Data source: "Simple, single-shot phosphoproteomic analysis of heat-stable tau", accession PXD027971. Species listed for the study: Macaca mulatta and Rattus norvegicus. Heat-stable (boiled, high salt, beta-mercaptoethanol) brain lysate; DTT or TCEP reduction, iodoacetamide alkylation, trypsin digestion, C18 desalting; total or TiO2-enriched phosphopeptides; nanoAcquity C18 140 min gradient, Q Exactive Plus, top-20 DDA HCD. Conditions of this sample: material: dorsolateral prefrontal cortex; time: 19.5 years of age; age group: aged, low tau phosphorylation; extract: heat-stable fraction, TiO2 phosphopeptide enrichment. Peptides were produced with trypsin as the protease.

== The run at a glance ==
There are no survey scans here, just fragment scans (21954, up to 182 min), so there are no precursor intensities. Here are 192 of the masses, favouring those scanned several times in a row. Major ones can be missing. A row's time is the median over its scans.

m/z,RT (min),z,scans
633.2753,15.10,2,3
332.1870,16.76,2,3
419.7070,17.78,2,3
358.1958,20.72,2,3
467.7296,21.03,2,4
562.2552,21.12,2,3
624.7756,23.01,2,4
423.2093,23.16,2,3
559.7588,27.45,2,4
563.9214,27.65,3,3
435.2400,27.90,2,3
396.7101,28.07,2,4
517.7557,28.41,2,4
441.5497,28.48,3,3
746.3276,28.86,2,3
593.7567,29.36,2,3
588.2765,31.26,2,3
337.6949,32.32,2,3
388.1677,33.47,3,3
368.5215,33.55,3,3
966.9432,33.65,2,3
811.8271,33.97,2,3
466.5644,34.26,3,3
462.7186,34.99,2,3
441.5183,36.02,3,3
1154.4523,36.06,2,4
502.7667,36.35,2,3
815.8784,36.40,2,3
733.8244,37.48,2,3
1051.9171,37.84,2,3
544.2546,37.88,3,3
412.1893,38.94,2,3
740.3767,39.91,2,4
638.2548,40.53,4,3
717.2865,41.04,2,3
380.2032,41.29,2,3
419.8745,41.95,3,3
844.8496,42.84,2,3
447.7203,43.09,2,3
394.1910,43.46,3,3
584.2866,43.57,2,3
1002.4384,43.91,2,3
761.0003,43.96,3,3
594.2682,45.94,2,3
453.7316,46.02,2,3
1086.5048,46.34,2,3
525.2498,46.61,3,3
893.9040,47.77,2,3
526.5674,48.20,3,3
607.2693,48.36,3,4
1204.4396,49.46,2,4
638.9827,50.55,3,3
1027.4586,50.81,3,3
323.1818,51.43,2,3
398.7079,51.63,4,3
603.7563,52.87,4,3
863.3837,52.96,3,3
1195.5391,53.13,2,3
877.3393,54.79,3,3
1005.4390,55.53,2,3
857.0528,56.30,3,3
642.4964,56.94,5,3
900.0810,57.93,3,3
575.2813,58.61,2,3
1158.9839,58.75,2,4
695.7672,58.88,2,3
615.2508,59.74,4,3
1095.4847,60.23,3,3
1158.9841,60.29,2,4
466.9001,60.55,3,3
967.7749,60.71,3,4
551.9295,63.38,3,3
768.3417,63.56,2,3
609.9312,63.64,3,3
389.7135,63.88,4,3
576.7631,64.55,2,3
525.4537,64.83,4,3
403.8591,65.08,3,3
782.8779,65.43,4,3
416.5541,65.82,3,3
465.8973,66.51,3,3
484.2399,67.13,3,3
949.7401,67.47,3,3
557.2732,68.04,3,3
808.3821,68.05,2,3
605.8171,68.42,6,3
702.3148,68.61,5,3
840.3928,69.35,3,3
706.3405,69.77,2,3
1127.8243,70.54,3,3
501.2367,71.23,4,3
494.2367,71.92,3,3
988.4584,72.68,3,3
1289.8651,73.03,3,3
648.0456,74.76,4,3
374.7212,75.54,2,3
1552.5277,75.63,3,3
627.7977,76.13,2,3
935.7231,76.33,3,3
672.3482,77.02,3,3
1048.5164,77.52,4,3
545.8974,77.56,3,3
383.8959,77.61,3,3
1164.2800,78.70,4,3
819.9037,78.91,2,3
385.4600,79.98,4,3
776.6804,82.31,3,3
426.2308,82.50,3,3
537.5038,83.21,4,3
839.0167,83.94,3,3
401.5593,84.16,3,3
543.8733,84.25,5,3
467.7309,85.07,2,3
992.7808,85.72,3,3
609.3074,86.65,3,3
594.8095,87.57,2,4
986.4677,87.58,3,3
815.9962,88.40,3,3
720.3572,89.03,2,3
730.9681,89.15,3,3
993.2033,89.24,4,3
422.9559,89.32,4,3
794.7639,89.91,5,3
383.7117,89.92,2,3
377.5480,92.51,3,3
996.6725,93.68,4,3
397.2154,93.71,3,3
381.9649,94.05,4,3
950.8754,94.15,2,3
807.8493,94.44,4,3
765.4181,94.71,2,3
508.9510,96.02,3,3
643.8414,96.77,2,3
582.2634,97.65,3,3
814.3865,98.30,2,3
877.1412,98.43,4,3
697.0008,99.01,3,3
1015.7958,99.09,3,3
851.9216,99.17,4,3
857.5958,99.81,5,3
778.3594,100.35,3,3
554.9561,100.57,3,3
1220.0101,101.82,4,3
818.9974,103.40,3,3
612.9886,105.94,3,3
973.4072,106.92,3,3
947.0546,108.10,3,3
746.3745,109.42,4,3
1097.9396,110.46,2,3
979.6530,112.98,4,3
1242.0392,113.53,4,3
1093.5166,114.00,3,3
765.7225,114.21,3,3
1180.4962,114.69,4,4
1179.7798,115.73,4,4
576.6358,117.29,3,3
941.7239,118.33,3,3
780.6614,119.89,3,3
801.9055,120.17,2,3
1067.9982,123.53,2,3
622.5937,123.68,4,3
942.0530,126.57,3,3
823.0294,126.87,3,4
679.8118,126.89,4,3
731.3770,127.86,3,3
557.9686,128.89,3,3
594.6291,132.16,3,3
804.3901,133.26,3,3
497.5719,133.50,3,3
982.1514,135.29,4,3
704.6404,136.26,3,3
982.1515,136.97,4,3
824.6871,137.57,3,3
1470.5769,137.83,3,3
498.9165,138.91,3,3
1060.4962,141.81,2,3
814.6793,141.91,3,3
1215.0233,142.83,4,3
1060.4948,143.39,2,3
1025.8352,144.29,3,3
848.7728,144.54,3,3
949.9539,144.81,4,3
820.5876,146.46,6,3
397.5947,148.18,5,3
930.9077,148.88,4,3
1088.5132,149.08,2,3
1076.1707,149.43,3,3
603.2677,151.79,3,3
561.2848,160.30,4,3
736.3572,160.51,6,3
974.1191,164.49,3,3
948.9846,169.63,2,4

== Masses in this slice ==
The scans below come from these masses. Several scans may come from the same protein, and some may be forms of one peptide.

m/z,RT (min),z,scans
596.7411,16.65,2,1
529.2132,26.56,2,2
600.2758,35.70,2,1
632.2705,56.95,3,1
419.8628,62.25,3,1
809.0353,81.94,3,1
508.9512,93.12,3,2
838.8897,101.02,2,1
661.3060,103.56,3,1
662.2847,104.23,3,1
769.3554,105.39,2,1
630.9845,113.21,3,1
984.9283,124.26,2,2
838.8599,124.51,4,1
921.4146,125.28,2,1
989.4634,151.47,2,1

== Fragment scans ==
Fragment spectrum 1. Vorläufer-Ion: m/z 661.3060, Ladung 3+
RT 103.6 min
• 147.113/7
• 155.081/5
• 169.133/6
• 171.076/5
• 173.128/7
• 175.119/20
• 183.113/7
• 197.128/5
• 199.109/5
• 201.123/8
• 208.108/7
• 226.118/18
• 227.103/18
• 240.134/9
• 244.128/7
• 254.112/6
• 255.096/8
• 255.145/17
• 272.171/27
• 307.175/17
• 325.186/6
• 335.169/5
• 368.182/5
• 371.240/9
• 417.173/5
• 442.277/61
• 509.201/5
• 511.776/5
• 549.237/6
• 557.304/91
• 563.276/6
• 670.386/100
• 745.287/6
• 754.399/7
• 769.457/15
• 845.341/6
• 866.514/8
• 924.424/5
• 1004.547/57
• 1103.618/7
Peak labels: [(169.133, "internal-PV-CO"), (175.119, "y1"), (197.128, "internal-PV"), (255.145, "y2-NH3"), (272.171, "y2"), (371.240, "y3"), (417.173, "internal-SSNQ"), (442.277, "y4"), (557.304, "y5"), (670.386, "y6"), (745.287, "b8-H2O"), (769.457, "y7"), (845.341, "b9-NH3"), (866.514, "y8")]
Likeliest peptide: AGMSSNQSVSS[Phospho]PVLDAVPR
Reliability: uncertain, 55%
Next best: AGMSSNQSVS[Phospho]SPVLDAVPR (outside chance, 30%); AGMSSNQS[Phospho]VSSPVLDAVPR (outside chance, 5%)
Protein: Serine/arginine repetitive matrix 2 (SRRM2, A0A1D5RIX1)

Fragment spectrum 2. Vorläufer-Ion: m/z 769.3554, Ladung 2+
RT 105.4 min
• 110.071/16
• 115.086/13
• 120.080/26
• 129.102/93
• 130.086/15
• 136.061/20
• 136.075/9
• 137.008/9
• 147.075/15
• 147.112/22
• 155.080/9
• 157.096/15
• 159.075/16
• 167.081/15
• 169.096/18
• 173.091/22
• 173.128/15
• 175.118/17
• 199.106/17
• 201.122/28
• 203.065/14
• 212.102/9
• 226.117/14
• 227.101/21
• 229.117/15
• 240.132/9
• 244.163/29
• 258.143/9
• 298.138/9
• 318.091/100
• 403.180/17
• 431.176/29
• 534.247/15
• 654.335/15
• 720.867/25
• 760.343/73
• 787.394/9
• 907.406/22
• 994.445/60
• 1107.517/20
Peak labels: [(120.080, "immonium F"), (129.102, "y1-H2O"), (130.086, "y1-NH3"), (147.112, "y1"), (173.128, "internal-IS-CO"), (199.106, "internal-PE-CO"), (201.122, "internal-IS"), (203.065, "b2"), (227.101, "internal-PE"), (229.117, "internal-DL"), (318.091, "b3"), (403.180, "a4"), (431.176, "b4"), (534.247, "y5"), (760.343, "y7"), (907.406, "y8"), (994.445, "y9"), (1107.517, "y10")]
Likeliest peptide: SDDLISFPEDQSGK
Reliability: secure, 99%
Protein: Rho GTPase-activating protein 32 (ARHGAP32, A0A5F8AFZ7)

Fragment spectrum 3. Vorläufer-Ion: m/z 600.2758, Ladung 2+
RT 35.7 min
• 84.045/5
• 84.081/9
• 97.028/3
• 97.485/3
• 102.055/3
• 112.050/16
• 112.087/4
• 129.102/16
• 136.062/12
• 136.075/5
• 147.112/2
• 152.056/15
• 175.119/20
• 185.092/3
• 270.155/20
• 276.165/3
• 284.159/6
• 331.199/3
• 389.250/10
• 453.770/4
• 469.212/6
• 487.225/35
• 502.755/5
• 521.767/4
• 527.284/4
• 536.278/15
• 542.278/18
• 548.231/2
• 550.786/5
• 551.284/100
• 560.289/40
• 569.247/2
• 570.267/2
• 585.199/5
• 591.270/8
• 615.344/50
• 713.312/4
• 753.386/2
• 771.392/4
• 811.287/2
Peak labels: [(84.045, "immonium E-H2O"), (102.055, "immonium E"), (112.087, "immonium R-NH3"), (175.119, "y1"), (276.165, "y2"), (389.250, "y3"), (487.225, "b5-H3PO4"), (551.284, "prec-H3PO4 2+"), (585.199, "b5"), (591.270, "prec-H2O 2+"), (615.344, "y5"), (713.312, "b7-H3PO4"), (771.392, "y7-H3PO4"), (811.287, "b7")]
Likeliest peptide: SSRSS[Phospho]PELTR
Reliability: probable, 90%
Protein: Serine/arginine repetitive matrix 2 (SRRM2, A0A1D5RIX1)

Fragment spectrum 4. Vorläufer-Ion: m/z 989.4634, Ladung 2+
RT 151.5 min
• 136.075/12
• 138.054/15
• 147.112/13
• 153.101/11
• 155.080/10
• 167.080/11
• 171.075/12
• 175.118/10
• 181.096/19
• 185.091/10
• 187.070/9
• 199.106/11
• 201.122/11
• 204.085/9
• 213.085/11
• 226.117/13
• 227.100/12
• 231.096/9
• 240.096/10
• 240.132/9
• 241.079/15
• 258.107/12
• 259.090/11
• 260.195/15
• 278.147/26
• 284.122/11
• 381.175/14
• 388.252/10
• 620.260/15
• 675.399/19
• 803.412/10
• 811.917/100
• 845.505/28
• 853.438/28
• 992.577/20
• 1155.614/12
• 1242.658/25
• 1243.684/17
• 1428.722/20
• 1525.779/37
Peak labels: [(136.075, "immonium Y"), (147.112, "y1"), (155.080, "internal-PG"), (187.070, "internal-GE"), (201.122, "internal-LS"), (258.107, "b3-H3PO4"), (260.195, "y2"), (284.122, "internal-PGE"), (381.175, "internal-PPGE"), (388.252, "y3"), (675.399, "y6"), (803.412, "y15-NH3 2+"), (811.917, "y15 2+"), (845.505, "y8"), (853.438, "y16-H3PO4 2+"), (992.577, "y9"), (1242.658, "y11"), (1428.722, "y13"), (1525.779, "y14")]
Likeliest peptide: SST[Phospho]PPGESYFGLSSLQLK
Reliability: favoured, 70%
Next best: S[Phospho]STPPGESYFGLSSLQLK (outside chance, 15%); SS[Phospho]TPPGESYFGLSSLQLK (outside chance, 10%)
Protein: Serine/arginine repetitive matrix 2 (SRRM2, A0A1D5RIX1)

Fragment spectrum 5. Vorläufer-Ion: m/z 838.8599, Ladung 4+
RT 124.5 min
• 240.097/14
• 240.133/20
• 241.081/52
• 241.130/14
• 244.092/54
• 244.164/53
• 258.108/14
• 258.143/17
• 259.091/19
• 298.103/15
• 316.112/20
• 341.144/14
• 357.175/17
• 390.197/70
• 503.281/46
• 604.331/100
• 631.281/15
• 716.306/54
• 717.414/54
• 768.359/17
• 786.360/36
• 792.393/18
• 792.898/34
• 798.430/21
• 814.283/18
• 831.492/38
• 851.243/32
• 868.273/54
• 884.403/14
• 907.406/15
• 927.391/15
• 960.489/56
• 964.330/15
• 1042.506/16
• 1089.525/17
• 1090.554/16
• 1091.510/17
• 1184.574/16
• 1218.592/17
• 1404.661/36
Peak labels: no ion series assigned
Likeliest peptide: no peptide assigned

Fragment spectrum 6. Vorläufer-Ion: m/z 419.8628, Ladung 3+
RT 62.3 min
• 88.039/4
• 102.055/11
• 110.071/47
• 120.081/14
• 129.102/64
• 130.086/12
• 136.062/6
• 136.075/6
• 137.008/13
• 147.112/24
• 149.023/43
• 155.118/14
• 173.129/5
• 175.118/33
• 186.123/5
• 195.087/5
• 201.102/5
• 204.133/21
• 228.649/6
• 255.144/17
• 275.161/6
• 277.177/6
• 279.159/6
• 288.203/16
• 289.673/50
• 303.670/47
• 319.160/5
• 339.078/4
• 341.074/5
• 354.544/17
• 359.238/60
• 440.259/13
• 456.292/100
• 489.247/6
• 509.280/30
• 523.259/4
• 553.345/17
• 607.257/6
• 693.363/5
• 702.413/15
Peak labels: [(175.118, "y1"), (228.649, "y4 2+"), (277.177, "y5 2+"), (288.203, "y2"), (359.238, "y3"), (440.259, "y8-H3PO4 2+"), (456.292, "y4"), (489.247, "y8 2+"), (553.345, "y5"), (607.257, "b5-H3PO4")]
Likeliest peptide: S[Phospho]LT[Phospho]RSPPAIR
Reliability: uncertain, 50%
Next best: S[Phospho]LTRS[Phospho]PPAIR (uncertain, 45%)
Protein: Serine/arginine repetitive matrix 2 (SRRM2, A0A1D5RIX1)

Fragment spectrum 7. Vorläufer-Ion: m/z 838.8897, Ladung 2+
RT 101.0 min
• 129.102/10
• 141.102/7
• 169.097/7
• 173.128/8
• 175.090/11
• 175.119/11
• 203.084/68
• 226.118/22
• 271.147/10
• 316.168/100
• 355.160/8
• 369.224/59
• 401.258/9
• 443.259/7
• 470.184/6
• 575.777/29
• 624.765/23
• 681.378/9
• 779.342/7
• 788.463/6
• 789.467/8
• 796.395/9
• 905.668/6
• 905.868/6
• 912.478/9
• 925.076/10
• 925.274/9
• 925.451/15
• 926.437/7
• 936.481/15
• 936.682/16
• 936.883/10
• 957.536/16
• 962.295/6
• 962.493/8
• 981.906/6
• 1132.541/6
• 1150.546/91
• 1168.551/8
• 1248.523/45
Peak labels: [(175.090, "a2"), (175.119, "y1"), (203.084, "b2"), (226.118, "internal-PQ"), (316.168, "b3"), (355.160, "internal-PQE"), (369.224, "y3"), (470.184, "internal-PQED"), (575.777, "y11-H3PO4 2+"), (624.765, "y11 2+"), (779.342, "y7"), (796.395, "y8-H3PO4"), (1150.546, "y11-H3PO4"), (1248.523, "y11")]
Likeliest peptide: MALLPQEDATAS[Phospho]PPR
Reliability: probable, 85%
Next best: MALLPQEDAT[Phospho]ASPPR (outside chance, 10%)
Protein: Serine/arginine repetitive matrix 2 (SRRM2, A0A1D5RIX1)

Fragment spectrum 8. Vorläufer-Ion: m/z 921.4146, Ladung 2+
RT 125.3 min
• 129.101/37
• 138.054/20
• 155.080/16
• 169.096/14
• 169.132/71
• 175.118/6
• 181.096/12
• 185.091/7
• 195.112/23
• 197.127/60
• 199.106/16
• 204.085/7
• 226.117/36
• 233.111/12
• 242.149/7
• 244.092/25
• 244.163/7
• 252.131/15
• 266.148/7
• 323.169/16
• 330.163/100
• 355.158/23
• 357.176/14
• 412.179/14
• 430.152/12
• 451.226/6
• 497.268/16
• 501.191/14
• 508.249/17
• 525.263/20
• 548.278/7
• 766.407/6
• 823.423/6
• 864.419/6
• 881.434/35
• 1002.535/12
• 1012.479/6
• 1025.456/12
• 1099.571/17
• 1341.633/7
Peak labels: [(226.117, "internal-GAP"), (233.111, "y2"), (244.092, "b2"), (330.163, "y3"), (355.158, "internal-PQE"), (357.176, "internal-LQD"), (412.179, "internal-PQEG"), (430.152, "b4"), (501.191, "b5"), (525.263, "internal-PQEGI"), (1025.456, "b10"), (1341.633, "y12")]
Likeliest peptide: NEEGAPQEGILQDMPVD
Reliability: probable, 90%
Protein: Alpha-synuclein (SNCA, P61143)

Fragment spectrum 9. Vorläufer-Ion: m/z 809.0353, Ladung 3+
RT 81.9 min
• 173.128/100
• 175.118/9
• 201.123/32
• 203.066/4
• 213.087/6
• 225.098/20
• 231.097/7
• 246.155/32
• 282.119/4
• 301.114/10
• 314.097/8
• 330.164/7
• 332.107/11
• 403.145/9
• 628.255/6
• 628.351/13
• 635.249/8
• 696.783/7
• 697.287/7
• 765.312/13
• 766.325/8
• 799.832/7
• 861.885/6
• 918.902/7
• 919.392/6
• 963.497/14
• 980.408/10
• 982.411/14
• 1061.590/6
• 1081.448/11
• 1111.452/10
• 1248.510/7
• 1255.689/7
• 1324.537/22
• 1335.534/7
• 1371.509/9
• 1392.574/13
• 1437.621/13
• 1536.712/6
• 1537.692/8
Peak labels: no ion series assigned
Likeliest peptide: no confident match

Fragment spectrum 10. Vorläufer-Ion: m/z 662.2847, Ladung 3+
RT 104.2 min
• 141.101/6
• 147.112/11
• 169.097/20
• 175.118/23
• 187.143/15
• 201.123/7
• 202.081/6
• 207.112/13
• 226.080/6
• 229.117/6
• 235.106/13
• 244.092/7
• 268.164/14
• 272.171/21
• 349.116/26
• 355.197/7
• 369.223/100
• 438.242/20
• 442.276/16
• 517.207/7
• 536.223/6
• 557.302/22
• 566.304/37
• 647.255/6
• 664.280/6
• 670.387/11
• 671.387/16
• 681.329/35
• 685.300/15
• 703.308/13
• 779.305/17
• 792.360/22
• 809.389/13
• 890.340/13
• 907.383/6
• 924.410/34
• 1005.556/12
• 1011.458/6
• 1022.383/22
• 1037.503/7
Peak labels: [(141.101, "internal-PA-CO"), (169.097, "internal-PA"), (175.118, "y1"), (201.123, "internal-LD-CO"), (202.081, "b2"), (207.112, "internal-SF-CO"), (229.117, "internal-LD"), (235.106, "internal-SF"), (244.092, "internal-DQ"), (268.164, "internal-PAV"), (272.171, "y2"), (349.116, "b3"), (355.197, "internal-PAVS"), (369.223, "y3"), (438.242, "y4-H3PO4"), (517.207, "b5"), (536.223, "y4"), (566.304, "y5-H3PO4"), (647.255, "y5-NH3"), (664.280, "y5"), (681.329, "y6-H3PO4"), (685.300, "y11 2+"), (703.308, "b7"), (779.305, "y6"), (809.389, "y7-H3PO4"), (890.340, "y7-NH3"), (924.410, "y8-H3PO4"), (1022.383, "y8"), (1037.503, "y9-H3PO4")]
Likeliest peptide: NSM[Oxidation]PAVSFLDQDQS[Phospho]PPR
Reliability: secure, 99%
Protein: Rho GTPase-activating protein 32 (ARHGAP32, A0A5F8AFZ7)

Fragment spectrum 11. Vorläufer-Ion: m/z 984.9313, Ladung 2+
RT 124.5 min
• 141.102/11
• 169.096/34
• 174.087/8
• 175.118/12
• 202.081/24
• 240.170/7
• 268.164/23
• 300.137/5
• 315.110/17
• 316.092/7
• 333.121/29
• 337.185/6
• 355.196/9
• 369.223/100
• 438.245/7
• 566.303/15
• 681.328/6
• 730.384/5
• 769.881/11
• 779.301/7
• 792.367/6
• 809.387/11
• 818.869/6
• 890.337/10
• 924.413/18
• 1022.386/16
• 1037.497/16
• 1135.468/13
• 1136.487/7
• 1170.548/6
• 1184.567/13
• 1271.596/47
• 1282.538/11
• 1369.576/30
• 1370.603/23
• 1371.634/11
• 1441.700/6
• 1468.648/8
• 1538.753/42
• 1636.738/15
Relative to scan 10, this peptide measures about 15.98 Da lighter. The peaks in common include that scan's b2, y1, y3, y6 and y8.
Peak labels: [(141.102, "internal-PA-CO"), (169.096, "internal-PA"), (174.087, "a2"), (175.118, "y1"), (202.081, "b2"), (268.164, "internal-PAV"), (300.137, "internal-MPA"), (315.110, "b3-H2O"), (316.092, "b3-NH3"), (333.121, "b3"), (355.196, "internal-PAVS"), (369.223, "y3"), (438.245, "y4-H3PO4"), (566.303, "y5-H3PO4"), (681.328, "y6-H3PO4"), (769.881, "y14-H3PO4 2+"), (779.301, "y6"), (809.387, "y7-H3PO4"), (818.869, "y14 2+"), (890.337, "y7-NH3"), (924.413, "y8-H3PO4"), (1022.386, "y8"), (1037.497, "y9-H3PO4"), (1135.468, "y9"), (1184.567, "y10-H3PO4"), (1271.596, "y11-H3PO4"), (1282.538, "y10"), (1369.576, "y11"), (1441.700, "y13-H3PO4"), (1468.648, "y12"), (1538.753, "y14-H3PO4"), (1636.738, "y14")]
Likeliest peptide: NSMPAVSFLDQDQS[Phospho]PPR
Reliability: secure, 99%
Protein: Rho GTPase-activating protein 32 (ARHGAP32, A0A5F8AFZ7)

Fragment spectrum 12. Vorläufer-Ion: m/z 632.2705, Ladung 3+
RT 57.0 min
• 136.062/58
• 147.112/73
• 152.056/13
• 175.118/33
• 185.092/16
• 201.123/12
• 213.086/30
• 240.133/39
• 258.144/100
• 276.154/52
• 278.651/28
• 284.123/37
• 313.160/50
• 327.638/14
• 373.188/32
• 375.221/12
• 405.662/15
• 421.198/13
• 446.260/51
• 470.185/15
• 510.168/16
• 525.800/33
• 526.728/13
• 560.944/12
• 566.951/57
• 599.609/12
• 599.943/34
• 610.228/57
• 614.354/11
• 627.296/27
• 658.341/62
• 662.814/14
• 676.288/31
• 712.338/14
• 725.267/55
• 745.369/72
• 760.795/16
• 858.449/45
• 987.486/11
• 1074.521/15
Peak labels: [(147.112, "y1"), (185.092, "internal-SP"), (201.123, "internal-LS"), (213.086, "internal-PD"), (258.144, "y2-H2O"), (276.154, "y2"), (278.651, "b5-H3PO4 2+"), (284.123, "b4 2+"), (313.160, "b3-H3PO4"), (327.638, "b5 2+"), (373.188, "y7 2+"), (375.221, "y3"), (405.662, "b7-H3PO4 2+"), (446.260, "y4"), (470.185, "b8-H3PO4 2+"), (510.168, "b8-H2O 2+"), (526.728, "b9-H3PO4 2+"), (599.609, "prec-H3PO4 3+"), (610.228, "b10-H2O 2+"), (658.341, "y6"), (676.288, "b12-H3PO4 2+"), (725.267, "b12 2+"), (745.369, "y7"), (760.795, "b13 2+"), (858.449, "y8"), (987.486, "y9"), (1074.521, "y10")]
Likeliest peptide: SS[Phospho]RRSS[Phospho]SELSPDAVEK
Reliability: outside chance, 20%
Next best: S[Phospho]SRRSS[Phospho]SELSPDAVEK (outside chance, 20%); SSRRS[Phospho]S[Phospho]SELSPDAVEK (outside chance, 15%); SS[Phospho]RRSSS[Phospho]ELSPDAVEK (outside chance, 10%)
Protein: Serine/arginine repetitive matrix 2 (SRRM2, A0A1D5RIX1), if the peptide is right

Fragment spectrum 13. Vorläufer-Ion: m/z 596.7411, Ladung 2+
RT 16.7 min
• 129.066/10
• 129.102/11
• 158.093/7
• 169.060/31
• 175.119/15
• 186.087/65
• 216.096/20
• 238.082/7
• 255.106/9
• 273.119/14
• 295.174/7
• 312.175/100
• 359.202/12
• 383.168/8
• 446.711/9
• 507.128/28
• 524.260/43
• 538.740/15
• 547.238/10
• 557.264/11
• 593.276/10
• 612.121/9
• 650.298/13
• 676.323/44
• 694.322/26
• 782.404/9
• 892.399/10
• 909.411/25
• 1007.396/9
Peak labels: [(158.093, "a2"), (169.060, "b2-NH3"), (175.119, "y1"), (186.087, "b2"), (216.096, "internal-QS"), (255.106, "b3-H2O"), (273.119, "b3"), (312.175, "y2"), (383.168, "b4-H2O"), (524.260, "y4"), (593.276, "y5-H3PO4"), (694.322, "y6-H3PO4"), (909.411, "y8-H3PO4"), (1007.396, "y8")]
Likeliest peptide: GQSQTS[Phospho]PDHR
Reliability: secure, 98%
Protein: Serine/arginine repetitive matrix 2 (SRRM2, A0A1D5RIX1)

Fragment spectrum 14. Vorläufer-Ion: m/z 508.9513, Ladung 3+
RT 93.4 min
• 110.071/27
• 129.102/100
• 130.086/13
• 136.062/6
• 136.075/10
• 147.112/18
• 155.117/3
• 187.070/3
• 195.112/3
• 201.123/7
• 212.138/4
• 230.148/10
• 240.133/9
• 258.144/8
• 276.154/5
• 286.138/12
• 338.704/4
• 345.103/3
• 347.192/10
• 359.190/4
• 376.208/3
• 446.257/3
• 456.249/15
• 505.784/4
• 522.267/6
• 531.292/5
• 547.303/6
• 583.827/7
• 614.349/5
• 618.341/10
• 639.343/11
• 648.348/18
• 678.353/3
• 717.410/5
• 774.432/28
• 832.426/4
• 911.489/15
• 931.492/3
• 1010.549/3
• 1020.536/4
Peak labels: [(110.071, "immonium H"), (129.102, "y1-H2O"), (130.086, "y1-NH3"), (147.112, "y1"), (187.070, "internal-EG"), (201.123, "internal-TV"), (212.138, "b2-H2O"), (230.148, "b2"), (258.144, "b5 2+"), (276.154, "y2"), (286.138, "internal-EGV"), (347.192, "y3"), (359.190, "b3"), (376.208, "b7 2+"), (446.257, "y4"), (456.249, "y9 2+"), (505.784, "y10 2+"), (531.292, "b11-H2O 2+"), (547.303, "y5"), (583.827, "y12 2+"), (614.349, "b6"), (618.341, "y6"), (639.343, "y13-H2O 2+"), (648.348, "y13 2+"), (717.410, "y7"), (774.432, "y8"), (911.489, "y9"), (1010.549, "y10")]
Likeliest peptide: TKEGVVHGVATVAEK
Reliability: secure, 99%
Protein: Alpha-synuclein (SNCA, P61143)

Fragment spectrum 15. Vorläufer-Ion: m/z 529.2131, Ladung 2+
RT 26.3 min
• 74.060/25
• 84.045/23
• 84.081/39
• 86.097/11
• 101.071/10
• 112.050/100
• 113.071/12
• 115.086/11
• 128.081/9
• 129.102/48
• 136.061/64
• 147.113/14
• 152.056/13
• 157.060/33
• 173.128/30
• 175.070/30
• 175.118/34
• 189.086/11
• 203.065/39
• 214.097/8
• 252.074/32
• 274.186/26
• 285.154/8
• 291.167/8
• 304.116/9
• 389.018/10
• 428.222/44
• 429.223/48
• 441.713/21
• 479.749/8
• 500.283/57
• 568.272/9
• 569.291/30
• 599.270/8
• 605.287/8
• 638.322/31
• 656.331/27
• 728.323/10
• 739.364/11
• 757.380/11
Peak labels: [(74.060, "immonium T"), (84.045, "immonium E-H2O"), (175.070, "a2"), (175.118, "y1"), (203.065, "b2"), (274.186, "y2"), (285.154, "y5-H3PO4 2+"), (304.116, "b3"), (500.283, "y4"), (656.331, "y6-H3PO4"), (757.380, "y7-H3PO4")]
Likeliest peptide: SDTSS[Phospho]PEVR
Reliability: probable, 90%
Next best: SDTS[Phospho]SPEVR (outside chance, 10%)
Protein: Serine/arginine repetitive matrix 2 (SRRM2, A0A1D5RIX1)

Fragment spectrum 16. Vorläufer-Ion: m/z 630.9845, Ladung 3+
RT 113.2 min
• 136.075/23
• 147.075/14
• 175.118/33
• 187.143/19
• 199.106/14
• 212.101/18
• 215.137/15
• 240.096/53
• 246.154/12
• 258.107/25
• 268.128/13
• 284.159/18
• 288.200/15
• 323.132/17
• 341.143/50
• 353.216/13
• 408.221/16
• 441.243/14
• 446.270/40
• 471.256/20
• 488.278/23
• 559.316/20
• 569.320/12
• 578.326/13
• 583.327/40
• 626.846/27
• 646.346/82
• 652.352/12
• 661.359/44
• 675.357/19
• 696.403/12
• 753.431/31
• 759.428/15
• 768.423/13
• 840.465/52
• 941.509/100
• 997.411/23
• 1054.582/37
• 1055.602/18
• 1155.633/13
Peak labels: [(175.118, "y1"), (187.143, "internal-TL-CO"), (199.106, "internal-PT"), (215.137, "internal-TL"), (240.096, "b2-H2O"), (246.154, "y2"), (258.107, "b2"), (341.143, "b3-H2O"), (446.270, "y4"), (471.256, "y9 2+"), (569.320, "y11-H2O 2+"), (578.326, "y11 2+"), (583.327, "y5"), (626.846, "y12 2+"), (661.359, "y13-H3PO4 2+"), (696.403, "y6"), (753.431, "y7"), (768.423, "y15-H3PO4 2+"), (840.465, "y8"), (941.509, "y9"), (1054.582, "y10"), (1155.633, "y11")]
Likeliest peptide: EQTLS[Phospho]PTITSGLHSIAR
Reliability: secure, 98%
Protein: Protein transport protein Sec31A (SEC31A, A0A5F7ZBY9)

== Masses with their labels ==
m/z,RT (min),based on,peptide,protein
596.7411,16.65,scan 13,GQSQTS[Phospho]PDHR,SRRM2
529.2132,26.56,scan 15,SDTSS[Phospho]PEVR (site uncertain),SRRM2
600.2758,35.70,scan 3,SSRSS[Phospho]PELTR,SRRM2
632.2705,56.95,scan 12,SS[Phospho]RRSS[Phospho]SELSPDAVEK (only a guess),"SRRM2, if the peptide is right"
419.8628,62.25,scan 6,S[Phospho]LT[Phospho]RSPPAIR (site uncertain),SRRM2
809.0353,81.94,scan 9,unlabelled,-
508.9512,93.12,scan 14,TKEGVVHGVATVAEK,SNCA
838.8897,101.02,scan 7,MALLPQEDATAS[Phospho]PPR (site uncertain),SRRM2
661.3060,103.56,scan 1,AGMSSNQSVSS[Phospho]PVLDAVPR (site uncertain),SRRM2
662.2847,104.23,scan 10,NSM[Oxidation]PAVSFLDQDQS[Phospho]PPR,ARHGAP32
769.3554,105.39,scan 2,SDDLISFPEDQSGK,ARHGAP32
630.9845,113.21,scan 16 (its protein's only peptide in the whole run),EQTLS[Phospho]PTITSGLHSIAR,SEC31A (rests on one peptide)
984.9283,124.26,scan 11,NSMPAVSFLDQDQS[Phospho]PPR,ARHGAP32
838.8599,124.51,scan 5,unlabelled,-
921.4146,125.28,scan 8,NEEGAPQEGILQDMPVD,SNCA
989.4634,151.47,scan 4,SST[Phospho]PPGESYFGLSSLQLK (site uncertain),SRRM2

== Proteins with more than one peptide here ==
- Scans 1, 3, 4, 6, 7, 13 and 15: 7 peptides of Serine/arginine repetitive matrix 2 (SRRM2, A0A1D5RIX1). These scans cover residues 1041-1077, 1168-1182, 1394-1412, 1690-1699 and 2067-2076 of its 2752 residues. Scan 12 may belong here too.
- Scans 2, 10 and 11: 2 peptides of Rho GTPase-activating protein 32 (ARHGAP32, A0A5F8AFZ7). These scans cover residues 1204-1234 of its 2136 residues.
- Scans 8 and 14: 2 peptides of Alpha-synuclein (SNCA, P61143). These scans cover residues 44-58 and 103-119 of its 140 residues.